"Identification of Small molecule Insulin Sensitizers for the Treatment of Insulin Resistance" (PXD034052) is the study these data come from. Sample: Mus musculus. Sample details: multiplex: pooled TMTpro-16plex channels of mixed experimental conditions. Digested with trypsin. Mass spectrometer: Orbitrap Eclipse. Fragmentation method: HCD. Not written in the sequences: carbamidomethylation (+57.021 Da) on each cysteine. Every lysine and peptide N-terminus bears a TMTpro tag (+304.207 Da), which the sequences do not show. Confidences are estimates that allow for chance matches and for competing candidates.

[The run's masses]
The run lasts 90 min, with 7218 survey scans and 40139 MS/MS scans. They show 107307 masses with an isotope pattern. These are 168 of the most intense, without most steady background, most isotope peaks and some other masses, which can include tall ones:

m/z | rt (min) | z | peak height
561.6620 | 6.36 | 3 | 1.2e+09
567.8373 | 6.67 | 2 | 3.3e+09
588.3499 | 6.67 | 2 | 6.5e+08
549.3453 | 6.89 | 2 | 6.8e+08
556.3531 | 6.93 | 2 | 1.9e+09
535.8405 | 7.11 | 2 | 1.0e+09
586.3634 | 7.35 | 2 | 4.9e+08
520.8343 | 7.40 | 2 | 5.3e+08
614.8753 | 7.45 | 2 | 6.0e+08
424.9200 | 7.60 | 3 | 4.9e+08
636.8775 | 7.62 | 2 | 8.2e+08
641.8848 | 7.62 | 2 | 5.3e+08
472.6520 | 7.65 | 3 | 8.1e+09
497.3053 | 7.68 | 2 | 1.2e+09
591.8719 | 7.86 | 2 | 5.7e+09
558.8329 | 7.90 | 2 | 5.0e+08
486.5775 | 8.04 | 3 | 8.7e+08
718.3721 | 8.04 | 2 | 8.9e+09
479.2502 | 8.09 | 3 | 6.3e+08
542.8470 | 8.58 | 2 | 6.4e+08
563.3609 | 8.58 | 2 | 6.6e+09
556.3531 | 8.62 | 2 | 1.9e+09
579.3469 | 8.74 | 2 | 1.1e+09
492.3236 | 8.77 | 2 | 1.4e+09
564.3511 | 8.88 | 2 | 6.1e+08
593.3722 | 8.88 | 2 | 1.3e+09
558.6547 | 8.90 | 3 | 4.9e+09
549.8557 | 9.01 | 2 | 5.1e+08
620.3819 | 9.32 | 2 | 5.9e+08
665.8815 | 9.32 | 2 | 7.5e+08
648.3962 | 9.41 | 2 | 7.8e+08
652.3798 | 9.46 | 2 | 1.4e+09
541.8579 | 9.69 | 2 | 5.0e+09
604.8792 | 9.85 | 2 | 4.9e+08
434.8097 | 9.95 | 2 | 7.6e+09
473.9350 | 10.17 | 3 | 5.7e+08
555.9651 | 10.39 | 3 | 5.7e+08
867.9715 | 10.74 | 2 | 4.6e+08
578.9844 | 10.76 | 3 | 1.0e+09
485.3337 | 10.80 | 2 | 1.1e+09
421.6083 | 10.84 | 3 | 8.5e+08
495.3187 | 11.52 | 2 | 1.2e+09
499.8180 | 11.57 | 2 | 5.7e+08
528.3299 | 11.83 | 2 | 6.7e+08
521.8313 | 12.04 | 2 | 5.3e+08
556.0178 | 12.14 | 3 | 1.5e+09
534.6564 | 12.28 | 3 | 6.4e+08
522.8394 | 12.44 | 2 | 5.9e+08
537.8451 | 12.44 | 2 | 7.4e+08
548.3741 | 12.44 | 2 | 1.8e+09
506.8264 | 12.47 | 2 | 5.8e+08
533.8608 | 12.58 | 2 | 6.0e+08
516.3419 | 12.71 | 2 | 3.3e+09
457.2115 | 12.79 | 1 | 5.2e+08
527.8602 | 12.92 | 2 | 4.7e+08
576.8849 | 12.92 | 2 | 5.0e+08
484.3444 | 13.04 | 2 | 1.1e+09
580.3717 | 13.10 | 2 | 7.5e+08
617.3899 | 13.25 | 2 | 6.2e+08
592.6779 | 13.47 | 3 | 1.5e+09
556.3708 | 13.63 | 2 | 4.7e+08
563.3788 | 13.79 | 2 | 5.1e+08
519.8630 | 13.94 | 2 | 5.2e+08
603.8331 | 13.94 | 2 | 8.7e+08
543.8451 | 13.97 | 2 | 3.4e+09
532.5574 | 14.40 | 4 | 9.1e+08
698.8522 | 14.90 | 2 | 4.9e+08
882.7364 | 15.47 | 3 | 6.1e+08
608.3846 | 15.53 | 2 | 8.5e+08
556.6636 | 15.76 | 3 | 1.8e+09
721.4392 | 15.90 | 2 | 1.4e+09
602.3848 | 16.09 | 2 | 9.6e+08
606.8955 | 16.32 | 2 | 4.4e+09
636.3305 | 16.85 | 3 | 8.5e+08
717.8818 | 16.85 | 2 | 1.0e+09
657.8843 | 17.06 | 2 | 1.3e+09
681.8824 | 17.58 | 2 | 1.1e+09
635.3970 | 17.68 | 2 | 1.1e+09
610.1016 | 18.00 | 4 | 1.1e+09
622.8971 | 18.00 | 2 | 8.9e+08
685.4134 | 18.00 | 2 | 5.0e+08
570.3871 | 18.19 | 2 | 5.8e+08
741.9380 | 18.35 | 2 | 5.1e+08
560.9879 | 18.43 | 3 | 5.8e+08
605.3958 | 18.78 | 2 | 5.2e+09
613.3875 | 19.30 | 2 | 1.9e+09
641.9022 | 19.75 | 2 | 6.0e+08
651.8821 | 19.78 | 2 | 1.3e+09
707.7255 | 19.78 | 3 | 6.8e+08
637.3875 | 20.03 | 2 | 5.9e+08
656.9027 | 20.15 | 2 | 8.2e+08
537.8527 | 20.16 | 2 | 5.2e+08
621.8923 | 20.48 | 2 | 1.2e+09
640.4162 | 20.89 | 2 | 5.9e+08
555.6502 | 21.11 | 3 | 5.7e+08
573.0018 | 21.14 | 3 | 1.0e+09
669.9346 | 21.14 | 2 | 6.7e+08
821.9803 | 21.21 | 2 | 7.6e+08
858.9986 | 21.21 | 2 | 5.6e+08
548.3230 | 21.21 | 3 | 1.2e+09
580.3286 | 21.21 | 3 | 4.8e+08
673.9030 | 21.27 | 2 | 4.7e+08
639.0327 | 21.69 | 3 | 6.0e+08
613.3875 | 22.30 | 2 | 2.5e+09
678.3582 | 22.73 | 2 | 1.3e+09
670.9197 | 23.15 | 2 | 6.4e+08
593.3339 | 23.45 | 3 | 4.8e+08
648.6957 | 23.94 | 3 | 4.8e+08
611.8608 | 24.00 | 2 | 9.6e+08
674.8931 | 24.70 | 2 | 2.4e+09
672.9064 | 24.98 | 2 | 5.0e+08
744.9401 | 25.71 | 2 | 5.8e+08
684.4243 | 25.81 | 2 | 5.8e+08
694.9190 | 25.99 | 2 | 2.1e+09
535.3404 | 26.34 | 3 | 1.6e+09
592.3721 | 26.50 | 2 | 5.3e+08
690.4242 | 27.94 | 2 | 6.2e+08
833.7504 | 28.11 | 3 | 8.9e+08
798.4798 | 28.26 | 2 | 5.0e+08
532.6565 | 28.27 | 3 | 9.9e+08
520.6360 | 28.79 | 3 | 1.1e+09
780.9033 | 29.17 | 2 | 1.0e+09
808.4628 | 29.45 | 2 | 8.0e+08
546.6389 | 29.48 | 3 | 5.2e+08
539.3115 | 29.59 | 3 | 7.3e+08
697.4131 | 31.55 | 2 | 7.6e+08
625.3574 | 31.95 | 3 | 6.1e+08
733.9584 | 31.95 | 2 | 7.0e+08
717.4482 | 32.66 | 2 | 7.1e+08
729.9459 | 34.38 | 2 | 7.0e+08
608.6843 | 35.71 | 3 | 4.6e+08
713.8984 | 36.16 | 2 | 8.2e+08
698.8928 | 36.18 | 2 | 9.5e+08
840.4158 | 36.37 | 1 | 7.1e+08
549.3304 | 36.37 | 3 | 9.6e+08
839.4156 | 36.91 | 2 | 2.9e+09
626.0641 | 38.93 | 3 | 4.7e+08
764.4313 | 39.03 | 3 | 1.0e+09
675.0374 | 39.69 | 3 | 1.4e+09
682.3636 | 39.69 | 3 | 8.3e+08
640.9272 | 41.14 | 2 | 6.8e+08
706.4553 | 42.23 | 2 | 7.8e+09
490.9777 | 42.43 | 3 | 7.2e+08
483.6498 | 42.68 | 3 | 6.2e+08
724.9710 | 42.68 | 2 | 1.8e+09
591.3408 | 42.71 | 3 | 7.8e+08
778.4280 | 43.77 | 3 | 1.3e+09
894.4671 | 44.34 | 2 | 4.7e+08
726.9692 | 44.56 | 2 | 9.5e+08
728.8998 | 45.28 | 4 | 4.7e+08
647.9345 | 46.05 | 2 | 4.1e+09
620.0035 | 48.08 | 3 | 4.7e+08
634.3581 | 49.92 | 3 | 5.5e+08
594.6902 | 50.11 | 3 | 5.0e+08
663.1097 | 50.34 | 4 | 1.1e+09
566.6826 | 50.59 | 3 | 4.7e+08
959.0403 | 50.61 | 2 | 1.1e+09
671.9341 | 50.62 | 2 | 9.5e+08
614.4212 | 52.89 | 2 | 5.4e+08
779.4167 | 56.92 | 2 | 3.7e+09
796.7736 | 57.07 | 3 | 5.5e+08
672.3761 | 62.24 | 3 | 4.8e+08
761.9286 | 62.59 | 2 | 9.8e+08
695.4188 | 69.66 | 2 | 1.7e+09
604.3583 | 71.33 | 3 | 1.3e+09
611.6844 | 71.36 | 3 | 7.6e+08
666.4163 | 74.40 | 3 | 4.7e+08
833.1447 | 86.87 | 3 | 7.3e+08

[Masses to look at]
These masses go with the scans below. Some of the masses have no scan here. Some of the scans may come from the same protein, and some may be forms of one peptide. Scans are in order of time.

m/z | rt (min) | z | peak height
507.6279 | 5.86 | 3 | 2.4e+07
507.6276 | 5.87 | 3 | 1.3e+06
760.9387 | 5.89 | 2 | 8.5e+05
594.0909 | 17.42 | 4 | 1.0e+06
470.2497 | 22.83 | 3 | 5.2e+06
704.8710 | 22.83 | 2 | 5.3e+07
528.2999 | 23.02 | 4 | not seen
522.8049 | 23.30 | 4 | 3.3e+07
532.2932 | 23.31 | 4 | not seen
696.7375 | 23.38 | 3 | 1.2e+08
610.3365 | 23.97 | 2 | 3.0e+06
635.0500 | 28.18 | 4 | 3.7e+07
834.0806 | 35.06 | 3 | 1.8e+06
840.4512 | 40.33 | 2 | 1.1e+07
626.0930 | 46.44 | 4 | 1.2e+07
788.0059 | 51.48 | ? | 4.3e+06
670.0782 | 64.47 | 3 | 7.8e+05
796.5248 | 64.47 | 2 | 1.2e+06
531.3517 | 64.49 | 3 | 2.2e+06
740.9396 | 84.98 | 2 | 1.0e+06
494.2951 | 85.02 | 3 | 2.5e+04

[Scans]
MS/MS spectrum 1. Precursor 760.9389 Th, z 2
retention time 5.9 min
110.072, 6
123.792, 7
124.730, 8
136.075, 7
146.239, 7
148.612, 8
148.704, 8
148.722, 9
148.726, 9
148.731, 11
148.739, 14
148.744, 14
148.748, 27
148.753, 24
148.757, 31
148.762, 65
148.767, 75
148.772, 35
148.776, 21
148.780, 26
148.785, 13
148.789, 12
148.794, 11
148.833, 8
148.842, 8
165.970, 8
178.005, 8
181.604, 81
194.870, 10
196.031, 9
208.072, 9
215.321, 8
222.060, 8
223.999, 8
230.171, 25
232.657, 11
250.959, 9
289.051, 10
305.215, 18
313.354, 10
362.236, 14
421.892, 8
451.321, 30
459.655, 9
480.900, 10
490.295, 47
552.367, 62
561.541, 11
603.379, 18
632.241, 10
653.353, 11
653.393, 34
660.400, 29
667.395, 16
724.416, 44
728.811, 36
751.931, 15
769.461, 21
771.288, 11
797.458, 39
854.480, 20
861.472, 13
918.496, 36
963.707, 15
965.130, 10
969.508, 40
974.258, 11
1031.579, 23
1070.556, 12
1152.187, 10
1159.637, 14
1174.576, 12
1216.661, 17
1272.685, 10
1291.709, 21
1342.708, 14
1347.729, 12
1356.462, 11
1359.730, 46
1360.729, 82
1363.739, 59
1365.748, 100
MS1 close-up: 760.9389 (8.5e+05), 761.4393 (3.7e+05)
Marked peaks: y1 +K at 451.321, y2 +T at 552.367, y3 +D at 667.395, y4 +G at 724.416, y5 +H at 861.472, y6 +G at 918.496, y7 +L at 1031.579, y8 +Q at 1159.637, b1 +G at 362.236, b2 +Q at 490.295, b3 +L at 603.379, b4 +G at 660.400, b5 +H at 797.458, b6 +G at 854.480, b7 +D at 969.508, b8 +T at 1070.556, a5 at 769.461, p-H2O++ at 751.931, immonium H at 110.072, intact tag at 305.215
Proposed peptide: GQLGHGDTK - 99%
From: Protein RCC2 (Rcc2, Q8BK67)

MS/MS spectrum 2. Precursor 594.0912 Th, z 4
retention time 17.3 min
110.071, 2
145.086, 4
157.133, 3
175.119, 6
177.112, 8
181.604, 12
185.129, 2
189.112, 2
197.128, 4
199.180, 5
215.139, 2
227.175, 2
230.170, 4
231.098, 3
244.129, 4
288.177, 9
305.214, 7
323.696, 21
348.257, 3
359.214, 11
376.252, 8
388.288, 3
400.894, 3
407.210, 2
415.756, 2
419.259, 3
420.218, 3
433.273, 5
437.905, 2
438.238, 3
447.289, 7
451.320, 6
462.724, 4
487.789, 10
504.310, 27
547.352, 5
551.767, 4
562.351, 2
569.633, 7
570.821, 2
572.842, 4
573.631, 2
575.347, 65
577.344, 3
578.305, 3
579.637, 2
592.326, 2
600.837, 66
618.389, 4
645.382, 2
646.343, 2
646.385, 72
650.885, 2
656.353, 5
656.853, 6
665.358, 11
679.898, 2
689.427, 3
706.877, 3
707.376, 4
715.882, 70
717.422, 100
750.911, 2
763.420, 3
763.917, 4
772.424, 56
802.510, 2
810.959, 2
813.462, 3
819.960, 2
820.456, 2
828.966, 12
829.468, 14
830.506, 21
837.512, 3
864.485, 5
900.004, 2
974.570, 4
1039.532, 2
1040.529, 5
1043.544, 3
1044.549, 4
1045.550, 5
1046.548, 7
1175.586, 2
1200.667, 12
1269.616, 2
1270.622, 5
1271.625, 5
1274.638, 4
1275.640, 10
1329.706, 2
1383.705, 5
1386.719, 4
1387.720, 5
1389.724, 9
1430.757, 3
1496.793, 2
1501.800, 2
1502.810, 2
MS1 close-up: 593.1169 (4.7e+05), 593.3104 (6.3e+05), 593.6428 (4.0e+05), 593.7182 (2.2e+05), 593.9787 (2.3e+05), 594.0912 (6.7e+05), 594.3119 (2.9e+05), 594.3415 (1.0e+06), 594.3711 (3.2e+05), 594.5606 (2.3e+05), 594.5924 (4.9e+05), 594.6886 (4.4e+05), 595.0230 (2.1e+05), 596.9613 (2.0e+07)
Marked peaks: y1 +R at 175.119, y4 +TKE at 837.512, y4++ at 419.259, y5 +H at 974.570, y5++ at 487.789, y7 +PE at 1200.667, y7++ at 600.837, y7+++ at 400.894, y8 +E at 1329.706, y8++ at 665.358, y9 +T at 1430.757, y9++ at 715.882, y10++ +I at 772.424, y11++ +I at 828.966, y12++ +A at 864.485, y13++ +A at 900.004, b1 +A at 376.252, b2 +A at 447.289, b3 +G at 504.310, b4 +A at 575.347, b5 +A at 646.385, b6 +A at 717.422, b7 +I at 830.506, y7-NH3++ at 592.326, y8-H2O++ at 656.353, y9-H2O++ at 706.877, y10-H2O++ at 763.420, y10-NH3++ at 763.917, y11-H2O++ at 819.960, y11-NH3++ at 820.456, a1 at 348.257, a4 at 547.352, a5 at 618.389, a6 at 689.427, a7 at 802.510, internal AI-CO at 157.133, internal AI at 185.129, internal IT-H2O at 197.128, internal II-CO at 199.180, internal IT at 215.139, internal II at 227.175, internal TE at 231.098, internal KE at 562.351, immonium H at 110.071, intact tag at 305.214, y8-H2O++ M+1 at 656.853, y9-H2O++ M+1 at 707.376, y11++ M+1 at 829.468
Proposed peptide: AAGAAAIITEPEHTKER - 99%
From: Protein RCC2 (Rcc2, Q8BK67)

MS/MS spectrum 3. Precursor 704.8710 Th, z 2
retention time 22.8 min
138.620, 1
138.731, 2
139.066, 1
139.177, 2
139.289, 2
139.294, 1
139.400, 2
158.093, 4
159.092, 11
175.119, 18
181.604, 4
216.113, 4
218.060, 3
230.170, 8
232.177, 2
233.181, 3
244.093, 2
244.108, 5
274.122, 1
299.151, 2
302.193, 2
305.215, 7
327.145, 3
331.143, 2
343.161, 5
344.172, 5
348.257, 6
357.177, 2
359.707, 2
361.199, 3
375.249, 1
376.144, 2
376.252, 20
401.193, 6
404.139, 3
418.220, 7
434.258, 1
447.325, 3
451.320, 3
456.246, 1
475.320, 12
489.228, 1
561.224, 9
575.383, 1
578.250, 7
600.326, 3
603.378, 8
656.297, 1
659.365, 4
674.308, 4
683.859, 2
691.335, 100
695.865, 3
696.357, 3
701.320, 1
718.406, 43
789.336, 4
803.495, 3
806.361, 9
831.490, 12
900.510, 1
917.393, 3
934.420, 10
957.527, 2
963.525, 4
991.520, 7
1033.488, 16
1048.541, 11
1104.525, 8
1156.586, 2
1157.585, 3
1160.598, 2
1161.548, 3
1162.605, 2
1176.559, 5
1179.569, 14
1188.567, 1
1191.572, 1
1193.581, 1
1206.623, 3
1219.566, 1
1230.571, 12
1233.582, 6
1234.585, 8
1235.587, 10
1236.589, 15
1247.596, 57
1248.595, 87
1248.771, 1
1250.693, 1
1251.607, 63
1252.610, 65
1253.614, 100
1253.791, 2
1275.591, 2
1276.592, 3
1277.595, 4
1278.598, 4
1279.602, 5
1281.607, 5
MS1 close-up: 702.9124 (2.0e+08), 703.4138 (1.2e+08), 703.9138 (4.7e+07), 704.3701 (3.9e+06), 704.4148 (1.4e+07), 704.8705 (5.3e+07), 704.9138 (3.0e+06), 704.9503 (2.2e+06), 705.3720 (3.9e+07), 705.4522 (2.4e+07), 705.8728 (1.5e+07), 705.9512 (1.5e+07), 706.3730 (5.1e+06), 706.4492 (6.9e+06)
Marked peaks: y1 +R at 175.119, y2 +W at 361.199, y3 +G at 418.220, y4 +C at 578.250, y5 +L at 691.335, y6 +D at 806.361, y7 +Q at 934.420, y8 +V at 1033.488, b1 +A at 376.252, b2 +V at 475.320, b3 +Q at 603.378, b4 +D at 718.406, b5 +L at 831.490, b6 +C at 991.520, b7 +G at 1048.541, y1-NH3 at 158.093, y2-NH3 at 344.172, y3-NH3 at 401.193, y4-NH3 at 561.224, y5-NH3 at 674.308, y6-NH3 at 789.336, y7-NH3 at 917.393, a1 at 348.257, a2 at 447.325, a3 at 575.383, a5 at 803.495, a6 at 963.525, p-H2O++ at 695.865, p-NH3++ at 696.357, internal LCG at 331.143, internal VQD at 343.161, internal QDL at 357.177, internal CGW at 404.139, internal VQDL at 456.246, immonium W at 159.092, intact tag at 305.215
Proposed peptide: AVQDLCGWR - 99%
From: Protein RCC2 (Rcc2, Q8BK67)

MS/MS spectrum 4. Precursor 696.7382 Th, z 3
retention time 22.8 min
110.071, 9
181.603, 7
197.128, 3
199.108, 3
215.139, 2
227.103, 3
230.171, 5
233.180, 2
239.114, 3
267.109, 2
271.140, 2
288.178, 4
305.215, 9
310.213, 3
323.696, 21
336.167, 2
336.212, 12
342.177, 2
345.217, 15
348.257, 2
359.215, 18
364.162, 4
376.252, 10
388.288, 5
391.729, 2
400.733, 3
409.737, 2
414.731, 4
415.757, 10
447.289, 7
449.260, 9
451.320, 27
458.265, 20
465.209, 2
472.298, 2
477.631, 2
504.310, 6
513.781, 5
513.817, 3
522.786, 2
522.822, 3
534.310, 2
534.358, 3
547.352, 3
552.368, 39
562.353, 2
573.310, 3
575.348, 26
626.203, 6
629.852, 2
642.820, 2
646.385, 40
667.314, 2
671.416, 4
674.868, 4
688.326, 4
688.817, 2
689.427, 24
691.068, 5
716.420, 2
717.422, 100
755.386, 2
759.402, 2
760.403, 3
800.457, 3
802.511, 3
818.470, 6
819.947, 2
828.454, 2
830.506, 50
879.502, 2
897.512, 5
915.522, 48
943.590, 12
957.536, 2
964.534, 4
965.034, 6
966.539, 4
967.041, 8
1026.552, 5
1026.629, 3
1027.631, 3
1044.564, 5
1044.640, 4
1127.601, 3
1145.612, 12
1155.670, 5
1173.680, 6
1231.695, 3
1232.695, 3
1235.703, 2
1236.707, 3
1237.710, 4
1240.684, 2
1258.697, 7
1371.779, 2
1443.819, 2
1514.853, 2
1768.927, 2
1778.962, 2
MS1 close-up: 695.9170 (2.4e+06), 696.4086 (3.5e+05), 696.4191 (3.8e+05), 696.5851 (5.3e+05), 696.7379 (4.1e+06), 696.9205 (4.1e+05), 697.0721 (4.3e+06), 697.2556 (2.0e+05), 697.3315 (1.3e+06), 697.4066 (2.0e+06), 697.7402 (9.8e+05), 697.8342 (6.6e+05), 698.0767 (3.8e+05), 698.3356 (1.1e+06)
Relative to scan 2, the neutral mass is about 285.14 Da lighter. The peaks in common include that scan's b1, b2, b3, b4, b5, b6 and b7. Shifted by that mass, divided by the ion's charge: scan 2's y4 to 552.368 (y2 here), y5 to 689.427 (y3 here), y5++ to 345.217 (y3++ here), y7 to 915.522 (y5 here), y7++ to 458.265 (y5++ here).
Marked peaks: y1 +K at 451.320, y2 +T at 552.368, y3 +H at 689.427, y3++ at 345.217, y4 +E at 818.470, y4++ at 409.737, y5 +P at 915.522, y5++ at 458.265, y6 +E at 1044.564, y6++ at 522.786, y7 +T at 1145.612, y7++ at 573.310, y8 +I at 1258.697, y8++ at 629.852, y9 +I at 1371.779, b1 +A at 376.252, b2 +A at 447.289, b3 +G at 504.310, b4 +A at 575.348, b5 +A at 646.385, b6 +A at 717.422, b7 +I at 830.506, b8 +I at 943.590, b9 +T at 1044.640, b10 +E at 1173.680, y2-H2O at 534.358, y3-H2O at 671.416, y3-H2O++ at 336.212, y4-H2O at 800.457, y4-H2O++ at 400.733, y5-H2O at 897.512, y5-H2O++ at 449.260, y6-H2O at 1026.552, y6-H2O++ at 513.781, y7-H2O at 1127.601, y8-H2O at 1240.684, b9-H2O at 1026.629, b10-H2O at 1155.670, a1 at 348.257, a4 at 547.352, a7 at 802.511, p-NH3+++ at 691.068, internal IT-H2O at 197.128, internal EP-CO at 199.108, internal IT at 215.139, internal EP at 227.103, internal HT at 239.114, internal EH at 267.109, internal AGAA at 271.140, internal PEH at 364.162, internal PEHT at 465.209, immonium H at 110.071, intact tag at 305.215, b9-H2O M+1 at 1027.631
Proposed peptide: AAGAAAIITEPEHTK - 99%
From: Protein RCC2 (Rcc2, Q8BK67)

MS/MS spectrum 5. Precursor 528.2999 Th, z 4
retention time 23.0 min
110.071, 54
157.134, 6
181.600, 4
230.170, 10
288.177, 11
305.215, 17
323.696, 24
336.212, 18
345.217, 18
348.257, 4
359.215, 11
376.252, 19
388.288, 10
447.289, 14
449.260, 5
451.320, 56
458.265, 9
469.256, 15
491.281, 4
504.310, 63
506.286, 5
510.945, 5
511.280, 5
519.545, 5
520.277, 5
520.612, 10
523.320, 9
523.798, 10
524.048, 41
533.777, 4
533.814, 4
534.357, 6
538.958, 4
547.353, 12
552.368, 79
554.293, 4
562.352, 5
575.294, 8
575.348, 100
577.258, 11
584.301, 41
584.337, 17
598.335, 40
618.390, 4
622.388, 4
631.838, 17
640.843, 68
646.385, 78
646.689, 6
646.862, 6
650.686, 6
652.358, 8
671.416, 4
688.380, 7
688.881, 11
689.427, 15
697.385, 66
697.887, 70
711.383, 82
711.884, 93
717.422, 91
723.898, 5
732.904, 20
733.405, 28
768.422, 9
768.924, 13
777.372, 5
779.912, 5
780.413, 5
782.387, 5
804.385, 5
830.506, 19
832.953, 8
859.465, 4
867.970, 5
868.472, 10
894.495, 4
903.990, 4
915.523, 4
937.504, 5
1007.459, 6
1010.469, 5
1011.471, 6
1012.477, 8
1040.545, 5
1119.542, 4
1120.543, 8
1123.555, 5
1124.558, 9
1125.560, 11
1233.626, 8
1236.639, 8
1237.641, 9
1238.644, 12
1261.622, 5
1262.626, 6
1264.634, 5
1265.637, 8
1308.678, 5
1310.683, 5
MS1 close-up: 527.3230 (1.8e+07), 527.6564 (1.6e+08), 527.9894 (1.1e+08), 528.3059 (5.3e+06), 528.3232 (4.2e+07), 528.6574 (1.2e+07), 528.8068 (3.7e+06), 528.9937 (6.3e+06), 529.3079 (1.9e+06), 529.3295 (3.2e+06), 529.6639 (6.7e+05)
Compared with scan 4, the neutral mass is about 21.98 Da heavier. The peaks in common include scan 4's b6, b7, y1, y2, y3, y3++, y5 and y5++. Shifted by that mass, divided by the ion's charge: scan 4's y6++ to 533.777, y7++ to 584.301, y8++ to 640.843.
Marked peaks: y1 +K at 451.320, y2 +T at 552.368, y3 +H at 689.427, y3++ at 345.217, y5 +PE at 915.523, y5++ at 458.265, y6++ +E[Cation:Na] at 533.777, y7++ +T at 584.301, y8++ +I at 640.843, y9++ +I at 697.385, y10++ +A at 732.904, y11++ +A at 768.422, y14++ +AGA at 867.970, b1 +A at 376.252, b2 +A at 447.289, b3 +G at 504.310, b4 +A at 575.348, b5 +A at 646.385, b6 +A at 717.422, b7 +I at 830.506, b13++ at 779.912, y2-H2O at 534.357, y3-H2O at 671.416, y3-H2O++ at 336.212, y5-H2O++ at 449.260, y7-H2O++ at 575.294, y8-H2O++ at 631.838, y9-H2O++ at 688.380, y10-H2O++ at 723.898, y14-NH3++ at 859.465, a1 at 348.257, a4 at 547.353, a5 at 618.390, p-H2O++++ at 523.798, p-NH3++++ at 524.048, immonium H at 110.071, intact tag at 305.215, y9-H2O++ M+1 at 688.881, y9++ M+1 at 697.887, y10++ M+1 at 733.405, y11++ M+1 at 768.924, b13++ M+1 at 780.413, y14++ M+1 at 868.472
Proposed peptide: AAGAAAIITEPEHTK, carrying a sodium ion in place of a proton (+21.982 Da) at an undetermined site - 90%
From: Protein RCC2 (Rcc2, Q8BK67)

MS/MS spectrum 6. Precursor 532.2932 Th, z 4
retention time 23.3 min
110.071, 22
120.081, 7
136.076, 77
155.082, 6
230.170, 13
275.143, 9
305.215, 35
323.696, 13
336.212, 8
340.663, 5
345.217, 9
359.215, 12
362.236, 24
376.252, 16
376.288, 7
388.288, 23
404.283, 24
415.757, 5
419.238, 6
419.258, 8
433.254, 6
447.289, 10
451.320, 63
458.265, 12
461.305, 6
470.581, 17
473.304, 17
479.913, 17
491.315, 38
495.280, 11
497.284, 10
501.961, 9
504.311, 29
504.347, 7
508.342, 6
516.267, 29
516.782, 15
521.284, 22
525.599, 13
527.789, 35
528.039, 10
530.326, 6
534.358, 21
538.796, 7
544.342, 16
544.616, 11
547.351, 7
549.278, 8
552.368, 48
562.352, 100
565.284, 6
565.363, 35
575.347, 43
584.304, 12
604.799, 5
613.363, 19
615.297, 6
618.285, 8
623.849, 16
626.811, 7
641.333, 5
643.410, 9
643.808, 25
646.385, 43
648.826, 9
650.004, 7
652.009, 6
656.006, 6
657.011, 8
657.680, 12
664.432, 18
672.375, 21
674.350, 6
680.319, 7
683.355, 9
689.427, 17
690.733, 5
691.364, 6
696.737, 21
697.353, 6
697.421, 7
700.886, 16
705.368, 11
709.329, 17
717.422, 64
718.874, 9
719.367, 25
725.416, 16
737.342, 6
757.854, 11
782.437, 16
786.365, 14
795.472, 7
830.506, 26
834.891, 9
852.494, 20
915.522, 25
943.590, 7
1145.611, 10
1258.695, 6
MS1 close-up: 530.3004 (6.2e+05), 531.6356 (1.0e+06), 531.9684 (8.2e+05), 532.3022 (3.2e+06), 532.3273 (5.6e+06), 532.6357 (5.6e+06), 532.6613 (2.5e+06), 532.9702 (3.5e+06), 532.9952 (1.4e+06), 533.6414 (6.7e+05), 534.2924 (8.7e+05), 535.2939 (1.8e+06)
Marked peaks: -
Proposed peptide: not identified

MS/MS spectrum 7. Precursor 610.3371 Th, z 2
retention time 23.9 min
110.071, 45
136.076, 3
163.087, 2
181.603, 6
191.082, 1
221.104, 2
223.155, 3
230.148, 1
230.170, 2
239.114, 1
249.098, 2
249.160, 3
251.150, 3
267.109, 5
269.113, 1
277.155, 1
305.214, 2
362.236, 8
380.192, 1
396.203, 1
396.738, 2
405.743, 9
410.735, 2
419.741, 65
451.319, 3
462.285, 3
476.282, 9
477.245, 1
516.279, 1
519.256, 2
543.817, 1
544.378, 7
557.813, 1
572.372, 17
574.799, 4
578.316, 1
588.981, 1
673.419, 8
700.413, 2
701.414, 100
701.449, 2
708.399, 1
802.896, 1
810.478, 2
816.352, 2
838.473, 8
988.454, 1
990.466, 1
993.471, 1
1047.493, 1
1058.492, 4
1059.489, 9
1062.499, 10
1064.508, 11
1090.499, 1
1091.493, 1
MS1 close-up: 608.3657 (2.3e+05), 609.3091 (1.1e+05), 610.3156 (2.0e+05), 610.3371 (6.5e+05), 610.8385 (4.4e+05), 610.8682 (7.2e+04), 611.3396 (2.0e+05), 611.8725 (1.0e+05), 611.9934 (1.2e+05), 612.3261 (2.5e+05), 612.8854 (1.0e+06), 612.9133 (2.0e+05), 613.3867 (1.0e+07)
Marked peaks: y2 +YS at 269.113, y4 +HL at 519.256, b1 +G at 362.236, b3 +PL at 572.372, b4 +E at 701.414, b5 +H at 838.473, b5++ at 419.741, b6++ +L at 476.282, b7++ +Y at 557.813, b5-H2O++ at 410.735, a3 at 544.378, a4 at 673.419, a5 at 810.478, internal HL-CO at 223.155, internal EH-CO at 239.114, internal EH-H2O at 249.098, internal LY-CO at 249.160, internal HL at 251.150, internal EH at 267.109, internal LY at 277.155, internal LEH at 380.192, internal PLEH at 477.245, immonium H at 110.071, immonium Y at 136.076, intact tag at 305.214
Proposed peptide: GPLEHLYS - 95%
From: Insulin-like growth factor-binding protein 2 (Igfbp2, P47877)

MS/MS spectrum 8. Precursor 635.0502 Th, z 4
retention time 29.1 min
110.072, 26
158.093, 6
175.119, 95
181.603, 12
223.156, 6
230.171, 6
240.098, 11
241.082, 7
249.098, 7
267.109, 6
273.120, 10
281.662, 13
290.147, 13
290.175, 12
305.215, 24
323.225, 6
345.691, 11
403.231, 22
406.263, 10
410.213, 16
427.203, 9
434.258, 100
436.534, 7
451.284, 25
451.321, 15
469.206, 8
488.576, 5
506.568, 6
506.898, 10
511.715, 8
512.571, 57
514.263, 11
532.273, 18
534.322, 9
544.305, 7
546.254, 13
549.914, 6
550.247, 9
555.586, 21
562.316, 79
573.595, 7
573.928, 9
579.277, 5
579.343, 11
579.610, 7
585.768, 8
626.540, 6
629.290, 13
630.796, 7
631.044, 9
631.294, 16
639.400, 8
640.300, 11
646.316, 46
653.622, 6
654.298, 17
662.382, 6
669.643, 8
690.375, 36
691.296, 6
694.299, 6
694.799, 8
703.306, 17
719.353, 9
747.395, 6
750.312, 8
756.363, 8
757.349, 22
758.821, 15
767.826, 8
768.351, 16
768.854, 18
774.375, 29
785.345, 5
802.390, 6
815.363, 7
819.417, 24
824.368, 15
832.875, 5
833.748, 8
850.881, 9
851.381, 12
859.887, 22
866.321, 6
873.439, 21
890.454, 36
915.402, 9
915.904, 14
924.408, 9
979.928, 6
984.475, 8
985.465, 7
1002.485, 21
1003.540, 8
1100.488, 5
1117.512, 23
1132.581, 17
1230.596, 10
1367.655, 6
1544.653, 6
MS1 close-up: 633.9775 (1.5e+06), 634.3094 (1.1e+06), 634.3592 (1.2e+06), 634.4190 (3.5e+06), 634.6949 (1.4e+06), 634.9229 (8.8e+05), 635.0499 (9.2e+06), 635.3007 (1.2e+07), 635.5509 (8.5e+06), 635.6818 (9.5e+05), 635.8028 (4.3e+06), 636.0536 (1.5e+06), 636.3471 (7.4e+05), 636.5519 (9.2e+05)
Marked peaks: -
Proposed peptide: unassigned

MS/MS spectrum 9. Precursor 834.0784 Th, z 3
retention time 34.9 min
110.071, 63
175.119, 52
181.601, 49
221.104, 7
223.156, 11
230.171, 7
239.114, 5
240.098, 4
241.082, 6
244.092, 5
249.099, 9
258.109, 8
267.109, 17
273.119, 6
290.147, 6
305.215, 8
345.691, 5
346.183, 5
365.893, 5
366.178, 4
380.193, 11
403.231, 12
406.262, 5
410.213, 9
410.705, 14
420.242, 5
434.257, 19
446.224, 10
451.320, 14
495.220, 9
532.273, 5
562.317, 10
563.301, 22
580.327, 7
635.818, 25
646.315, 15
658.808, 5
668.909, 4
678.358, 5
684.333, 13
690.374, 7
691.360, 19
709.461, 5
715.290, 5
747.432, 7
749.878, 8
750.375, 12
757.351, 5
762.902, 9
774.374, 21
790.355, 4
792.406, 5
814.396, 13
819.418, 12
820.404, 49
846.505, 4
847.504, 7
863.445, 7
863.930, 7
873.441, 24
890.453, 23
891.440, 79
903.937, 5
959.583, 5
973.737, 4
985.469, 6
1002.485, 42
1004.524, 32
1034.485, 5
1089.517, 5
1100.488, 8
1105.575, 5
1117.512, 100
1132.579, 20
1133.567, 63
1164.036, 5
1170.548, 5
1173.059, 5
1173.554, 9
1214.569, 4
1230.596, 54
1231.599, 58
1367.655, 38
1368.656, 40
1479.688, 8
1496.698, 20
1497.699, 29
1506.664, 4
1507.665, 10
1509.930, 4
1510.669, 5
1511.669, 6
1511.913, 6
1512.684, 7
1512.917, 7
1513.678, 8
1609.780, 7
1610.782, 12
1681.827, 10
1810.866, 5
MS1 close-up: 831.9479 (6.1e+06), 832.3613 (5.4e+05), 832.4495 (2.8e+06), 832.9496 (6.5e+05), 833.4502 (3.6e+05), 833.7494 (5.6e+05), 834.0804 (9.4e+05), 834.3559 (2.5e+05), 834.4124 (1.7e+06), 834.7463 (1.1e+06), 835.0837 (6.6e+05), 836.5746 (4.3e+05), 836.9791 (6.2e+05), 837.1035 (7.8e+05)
Marked peaks: y1 +R at 175.119, y2 +D at 290.147, y3 +I at 403.231, y4 +E at 532.273, y5 +N at 646.315, y6 +Q at 774.374, y7 +V at 873.441, y8 +E at 1002.485, y9 +D at 1117.512, y10 +I at 1230.596, y11 +H at 1367.655, y11++ at 684.333, y12 +E at 1496.698, y13 +I at 1609.780, b1 +E at 434.257, b2 +Q[Deamidated] at 563.301, b3 +Q at 691.360, b4 +E at 820.404, b5 +A at 891.440, b6 +I at 1004.524, b7 +E at 1133.567, b8++ +H at 635.818, b10++ +ID at 749.878, b11++ +E at 814.396, b12++ +V at 863.930, y2-NH3 at 273.119, y6-NH3 at 757.351, y8-NH3 at 985.469, y9-NH3 at 1100.488, y12-NH3 at 1479.688, a1 at 406.262, a4 at 792.406, a5 at 863.445, a7 at 1105.575, internal EH-CO at 239.114, internal NE at 244.092, internal EH-H2O at 249.099, internal Q[Deamidated]Q at 258.109, internal EH at 267.109, internal HID at 366.178, internal IEH at 380.193, internal EHID at 495.220, immonium H at 110.071, intact tag at 305.215, b10++ M+1 at 750.375, y10 M+1 at 1231.599, y11 M+1 at 1368.656, y12 M+1 at 1497.699, y13 M+1 at 1610.782
Proposed peptide: EQ[Deamidated]QEAIEHIDEVQNEIDR - 80% / EQQ[Deamidated]EAIEHIDEVQNEIDR - 15%
From: Protein SET (Set, Q9EQU5)

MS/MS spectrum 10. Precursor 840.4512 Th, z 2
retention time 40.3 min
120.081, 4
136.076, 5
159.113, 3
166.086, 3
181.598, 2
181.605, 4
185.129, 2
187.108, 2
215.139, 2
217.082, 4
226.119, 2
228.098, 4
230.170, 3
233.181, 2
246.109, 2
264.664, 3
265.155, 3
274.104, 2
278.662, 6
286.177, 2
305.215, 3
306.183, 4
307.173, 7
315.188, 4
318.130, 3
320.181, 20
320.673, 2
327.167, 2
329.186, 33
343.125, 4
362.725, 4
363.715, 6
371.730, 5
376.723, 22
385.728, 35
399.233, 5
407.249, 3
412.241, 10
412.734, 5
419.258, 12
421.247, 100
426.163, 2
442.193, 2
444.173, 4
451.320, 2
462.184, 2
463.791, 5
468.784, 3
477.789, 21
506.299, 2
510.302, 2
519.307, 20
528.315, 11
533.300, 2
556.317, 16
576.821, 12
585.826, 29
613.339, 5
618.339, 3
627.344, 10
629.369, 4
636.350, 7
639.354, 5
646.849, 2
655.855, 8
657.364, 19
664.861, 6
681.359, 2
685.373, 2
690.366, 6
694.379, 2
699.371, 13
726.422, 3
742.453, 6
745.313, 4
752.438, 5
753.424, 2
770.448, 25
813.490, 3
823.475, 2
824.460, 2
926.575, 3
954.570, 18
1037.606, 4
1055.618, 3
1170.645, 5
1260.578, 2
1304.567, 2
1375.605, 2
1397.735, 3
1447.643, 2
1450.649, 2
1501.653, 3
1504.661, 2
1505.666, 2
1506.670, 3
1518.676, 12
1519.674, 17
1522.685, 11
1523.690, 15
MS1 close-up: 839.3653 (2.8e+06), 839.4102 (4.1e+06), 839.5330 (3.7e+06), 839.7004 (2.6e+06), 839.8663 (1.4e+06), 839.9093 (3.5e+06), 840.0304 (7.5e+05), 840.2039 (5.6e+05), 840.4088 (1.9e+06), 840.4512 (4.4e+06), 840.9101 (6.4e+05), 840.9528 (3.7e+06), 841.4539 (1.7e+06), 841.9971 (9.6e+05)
Marked peaks: y1 +F at 166.086, y2 +V at 265.155, b1 +N at 419.258, b2 +H at 556.317, b3 +T at 657.364, b4 +L at 770.448, b6 +AL at 954.570, b6++ at 477.789, b7 +T at 1055.618, b7++ at 528.315, b8 +D at 1170.645, b8++ at 585.826, b9++ +T at 636.350, b10++ +G at 664.861, b3-H2O at 639.354, b4-H2O at 752.438, b4-NH3 at 753.424, b5-H2O at 823.475, b5-NH3 at 824.460, b6-H2O++ at 468.784, b7-H2O at 1037.606, b7-H2O++ at 519.307, b8-H2O++ at 576.821, b9-H2O++ at 627.344, b10-H2O++ at 655.855, b11-H2O at 1397.735, b11-H2O++ at 699.371, a3 at 629.369, a4 at 742.453, a6 at 926.575, internal TGS-H2O at 228.098, internal TGS at 246.109, internal DTG at 274.104, internal TLA at 286.177, internal TDT at 318.130, immonium F at 120.081, intact tag at 305.215
Proposed peptide: NHTLALTDTGSVF - 99%
From: Protein RCC2 (Rcc2, Q8BK67)

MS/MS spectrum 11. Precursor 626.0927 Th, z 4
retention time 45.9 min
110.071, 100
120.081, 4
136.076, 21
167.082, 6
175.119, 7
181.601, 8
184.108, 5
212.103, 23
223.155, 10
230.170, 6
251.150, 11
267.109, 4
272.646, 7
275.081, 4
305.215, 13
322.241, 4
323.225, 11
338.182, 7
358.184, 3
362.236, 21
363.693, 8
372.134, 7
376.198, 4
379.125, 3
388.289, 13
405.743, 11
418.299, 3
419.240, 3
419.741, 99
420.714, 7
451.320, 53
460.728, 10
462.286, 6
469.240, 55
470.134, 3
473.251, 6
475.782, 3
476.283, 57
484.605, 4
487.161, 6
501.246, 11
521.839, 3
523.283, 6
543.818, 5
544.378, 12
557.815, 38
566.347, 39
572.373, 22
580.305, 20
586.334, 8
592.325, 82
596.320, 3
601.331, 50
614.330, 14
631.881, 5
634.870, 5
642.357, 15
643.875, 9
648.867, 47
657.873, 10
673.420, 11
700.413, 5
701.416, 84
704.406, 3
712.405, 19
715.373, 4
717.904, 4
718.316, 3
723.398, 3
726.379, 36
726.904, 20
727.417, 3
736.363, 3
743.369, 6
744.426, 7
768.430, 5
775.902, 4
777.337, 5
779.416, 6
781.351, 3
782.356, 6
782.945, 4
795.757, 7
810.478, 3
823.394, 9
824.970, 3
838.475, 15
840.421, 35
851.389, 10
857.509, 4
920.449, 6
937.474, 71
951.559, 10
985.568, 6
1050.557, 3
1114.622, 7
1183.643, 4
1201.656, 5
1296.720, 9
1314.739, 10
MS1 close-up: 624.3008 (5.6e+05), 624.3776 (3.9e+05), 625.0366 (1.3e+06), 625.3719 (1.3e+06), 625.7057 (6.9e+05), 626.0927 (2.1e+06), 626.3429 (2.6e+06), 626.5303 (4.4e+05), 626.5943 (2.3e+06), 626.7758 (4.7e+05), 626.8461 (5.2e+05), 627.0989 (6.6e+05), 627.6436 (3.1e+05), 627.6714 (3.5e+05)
Compared with scan 7, the neutral mass is about 1281.68 Da heavier. Recurring here: scan 7's b1, b3, b4, b5, b5++, b6++ and b7++.
Marked peaks: y1 +K at 451.320, y2 +D at 566.347, y3 +C at 726.379, y3++ at 363.693, y4 +N at 840.421, y4++ at 420.714, y5 +P at 937.474, y5++ at 469.240, y6 +I at 1050.557, y10++ at 775.902, b1 +G at 362.236, b3 +PL at 572.373, b4 +E at 701.416, b5 +H at 838.475, b5++ at 419.741, b6 +L at 951.559, b6++ at 476.283, b7 +Y at 1114.622, b7++ at 557.815, b8 +S at 1201.656, b8++ at 601.331, b9 +L at 1314.739, b9++ at 657.873, b10+++ +H at 484.605, b11++ +I at 782.945, y4-NH3 at 823.394, y5-NH3 at 920.449, y5-NH3++ at 460.728, b8-H2O at 1183.643, b8-H2O++ at 592.325, b9-H2O at 1296.720, b9-H2O++ at 648.867, a3 at 544.378, a4 at 673.420, a5 at 810.478, internal PN-CO at 184.108, internal PN at 212.103, internal HL-CO at 223.155, internal HL at 251.150, internal EH at 267.109, internal NC at 275.081, internal SLH at 338.182, internal PNC at 372.134, internal PNCD at 487.161, internal HLYS at 501.246, immonium H at 110.071, immonium Y at 136.076, intact tag at 305.215
Proposed peptide: GPLEHLYSLHIPNCDK - 99%
From: Insulin-like growth factor-binding protein 2 (Igfbp2, P47877)

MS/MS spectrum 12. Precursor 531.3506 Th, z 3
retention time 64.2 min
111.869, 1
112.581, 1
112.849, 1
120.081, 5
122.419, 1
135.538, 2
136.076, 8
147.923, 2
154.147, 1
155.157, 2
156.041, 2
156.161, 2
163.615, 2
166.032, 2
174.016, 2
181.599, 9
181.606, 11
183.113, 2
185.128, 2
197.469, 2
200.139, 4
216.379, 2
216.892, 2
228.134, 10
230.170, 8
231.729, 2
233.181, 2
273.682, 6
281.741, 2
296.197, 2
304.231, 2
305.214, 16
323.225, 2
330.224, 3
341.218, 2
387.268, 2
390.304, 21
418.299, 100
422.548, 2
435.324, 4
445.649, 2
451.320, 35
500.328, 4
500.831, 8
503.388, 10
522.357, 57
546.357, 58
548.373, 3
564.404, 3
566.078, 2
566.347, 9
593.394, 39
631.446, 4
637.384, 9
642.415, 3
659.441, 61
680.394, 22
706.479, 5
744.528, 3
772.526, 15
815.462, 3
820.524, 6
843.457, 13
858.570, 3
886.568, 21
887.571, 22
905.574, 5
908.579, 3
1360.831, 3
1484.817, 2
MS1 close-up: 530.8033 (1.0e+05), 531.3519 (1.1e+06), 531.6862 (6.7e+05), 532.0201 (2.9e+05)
Marked peaks: y1 +K at 451.320, y2 +A at 522.357, y3 +A at 593.394, y4 +L at 706.479, y5 +N at 820.524, b1 +L at 418.299, b2 +Q at 546.357, b3 +I at 659.441, b4 +L at 772.526, b5 +N at 886.568, b3-NH3 at 642.415, a1 at 390.304, a3 at 631.446, a4 at 744.528, a5 at 858.570, internal LA at 185.128, internal LN-CO at 200.139, internal LN at 228.134, internal ILN at 341.218, intact tag at 305.214, b5 M+1 at 887.571
Proposed peptide: LQILNLAAK - 99%
From: AP-3 complex subunit beta-1 (Ap3b1, Q9Z1T1)

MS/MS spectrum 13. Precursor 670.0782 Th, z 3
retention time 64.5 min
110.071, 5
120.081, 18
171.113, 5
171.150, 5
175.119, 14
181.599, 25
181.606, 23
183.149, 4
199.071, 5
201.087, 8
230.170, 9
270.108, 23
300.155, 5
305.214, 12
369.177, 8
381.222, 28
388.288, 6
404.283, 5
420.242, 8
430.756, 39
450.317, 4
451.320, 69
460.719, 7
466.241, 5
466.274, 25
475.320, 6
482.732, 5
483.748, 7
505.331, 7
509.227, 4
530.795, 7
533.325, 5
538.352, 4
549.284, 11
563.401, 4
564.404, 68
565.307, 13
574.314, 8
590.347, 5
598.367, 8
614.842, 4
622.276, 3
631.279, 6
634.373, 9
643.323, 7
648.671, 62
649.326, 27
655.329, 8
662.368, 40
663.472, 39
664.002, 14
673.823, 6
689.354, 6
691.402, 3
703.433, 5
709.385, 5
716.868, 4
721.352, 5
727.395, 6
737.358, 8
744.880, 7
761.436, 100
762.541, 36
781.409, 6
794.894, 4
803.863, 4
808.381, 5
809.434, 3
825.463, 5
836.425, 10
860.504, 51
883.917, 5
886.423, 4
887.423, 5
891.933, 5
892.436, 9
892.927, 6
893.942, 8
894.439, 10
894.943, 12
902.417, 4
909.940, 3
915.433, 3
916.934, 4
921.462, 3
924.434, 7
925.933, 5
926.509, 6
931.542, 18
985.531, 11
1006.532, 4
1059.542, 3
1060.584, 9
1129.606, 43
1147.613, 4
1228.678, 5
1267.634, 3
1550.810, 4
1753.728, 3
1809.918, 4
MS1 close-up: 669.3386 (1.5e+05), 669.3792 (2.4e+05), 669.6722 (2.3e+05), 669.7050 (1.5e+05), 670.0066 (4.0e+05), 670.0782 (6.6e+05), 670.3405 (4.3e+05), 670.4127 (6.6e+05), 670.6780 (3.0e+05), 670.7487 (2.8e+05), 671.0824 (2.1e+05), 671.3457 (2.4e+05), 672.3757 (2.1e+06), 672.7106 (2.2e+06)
Marked peaks: y1 +K at 451.320, y2 +I at 564.404, y3 +V at 663.472, y4 +V at 762.541, b1 +D at 420.242, b2 +E at 549.284, b3 +I at 662.368, b4 +V at 761.436, b5 +V at 860.504, b6 +A at 931.542, b7 +E at 1060.584, b8 +S at 1147.613, b8-H2O at 1129.606, b9-H2O at 1228.678, a3 at 634.373, internal VA at 171.113, internal AE at 201.087, internal VAE at 300.155, intact tag at 305.214
Proposed peptide: DEIVVAESVVVIK - 95%
From: AP-3 complex subunit beta-1 (Ap3b1, Q9Z1T1) (or a close relative)

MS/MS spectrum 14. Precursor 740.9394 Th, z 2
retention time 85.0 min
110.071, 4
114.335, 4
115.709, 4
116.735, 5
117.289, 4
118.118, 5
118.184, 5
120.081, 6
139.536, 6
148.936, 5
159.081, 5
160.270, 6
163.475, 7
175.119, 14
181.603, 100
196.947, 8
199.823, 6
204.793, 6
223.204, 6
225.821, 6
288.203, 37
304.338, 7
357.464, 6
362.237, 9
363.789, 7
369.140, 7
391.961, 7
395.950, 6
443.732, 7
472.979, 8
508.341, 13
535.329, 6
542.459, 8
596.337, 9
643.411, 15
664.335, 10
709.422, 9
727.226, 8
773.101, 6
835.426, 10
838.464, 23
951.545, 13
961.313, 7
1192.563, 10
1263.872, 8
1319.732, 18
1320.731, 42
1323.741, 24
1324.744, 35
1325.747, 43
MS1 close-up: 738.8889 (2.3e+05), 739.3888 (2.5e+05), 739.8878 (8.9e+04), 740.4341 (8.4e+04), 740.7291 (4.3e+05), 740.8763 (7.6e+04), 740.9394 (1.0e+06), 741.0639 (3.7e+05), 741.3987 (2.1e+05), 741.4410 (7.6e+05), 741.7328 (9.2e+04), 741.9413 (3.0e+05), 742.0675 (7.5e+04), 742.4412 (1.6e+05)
Marked peaks: y1 +R at 175.119, y2 +L at 288.203, y5 +LLE at 643.411, b1 +G at 362.237, b3 +SF at 596.337, b4 +L at 709.422, b5 +E at 838.464, b6 +L at 951.545, immonium F at 120.081
Proposed peptide: GSFLELLELR - 99%
From: Zinc finger, MYM domain containing 1 (Zmym1, Q3TJB1)

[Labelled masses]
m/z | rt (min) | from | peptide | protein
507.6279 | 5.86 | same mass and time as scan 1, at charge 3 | GQLGHGDTK | Rcc2
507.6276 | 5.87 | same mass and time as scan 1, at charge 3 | GQLGHGDTK | Rcc2
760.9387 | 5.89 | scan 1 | GQLGHGDTK | Rcc2
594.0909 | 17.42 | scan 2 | AAGAAAIITEPEHTKER | Rcc2
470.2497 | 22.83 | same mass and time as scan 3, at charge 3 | AVQDLCGWR | Rcc2
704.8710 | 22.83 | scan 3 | AVQDLCGWR | Rcc2
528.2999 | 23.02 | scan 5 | AAGAAAIITEPEHTK + a sodium ion in place of a proton (+21.982 Da) (site open) | Rcc2
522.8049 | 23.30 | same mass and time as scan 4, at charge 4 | AAGAAAIITEPEHTK | Rcc2
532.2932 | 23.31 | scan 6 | unlabelled | -
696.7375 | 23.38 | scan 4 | AAGAAAIITEPEHTK | Rcc2
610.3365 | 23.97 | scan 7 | GPLEHLYS | Igfbp2
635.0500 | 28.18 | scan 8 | unlabelled | -
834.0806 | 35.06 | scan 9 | EQ[Deamidated]QEAIEHIDEVQNEIDR (site uncertain) | Set
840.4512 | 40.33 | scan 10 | NHTLALTDTGSVF | Rcc2
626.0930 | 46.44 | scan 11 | GPLEHLYSLHIPNCDK | Igfbp2
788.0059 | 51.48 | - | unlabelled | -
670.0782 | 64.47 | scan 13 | DEIVVAESVVVIK | Ap3b1 (or a close relative)
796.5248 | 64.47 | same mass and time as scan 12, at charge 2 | LQILNLAAK | Ap3b1
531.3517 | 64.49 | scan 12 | LQILNLAAK | Ap3b1
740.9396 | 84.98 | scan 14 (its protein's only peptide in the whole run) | GSFLELLELR | Zmym1 (rests on one peptide)
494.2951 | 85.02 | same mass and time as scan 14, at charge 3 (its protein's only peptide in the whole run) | GSFLELLELR | Zmym1 (rests on one peptide)

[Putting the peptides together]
- Scans 1, 2, 3, 4, 5 and 10: 5 peptides of Protein RCC2 (Rcc2, Q8BK67). These scans cover residues 76-92, 178-186, 210-222 and 421-429 of its 520 residues.
- Scans 7 and 11: 2 peptides of Insulin-like growth factor-binding protein 2 (Igfbp2, P47877). These scans cover residues 228-243 of its 305 residues.
- Scans 12 and 13: 2 peptides of AP-3 complex subunit beta-1 (Ap3b1, Q9Z1T1). These scans cover residues 455-467 and 535-543 of its 1105 residues. 1 of the peptides could also come from a close relative.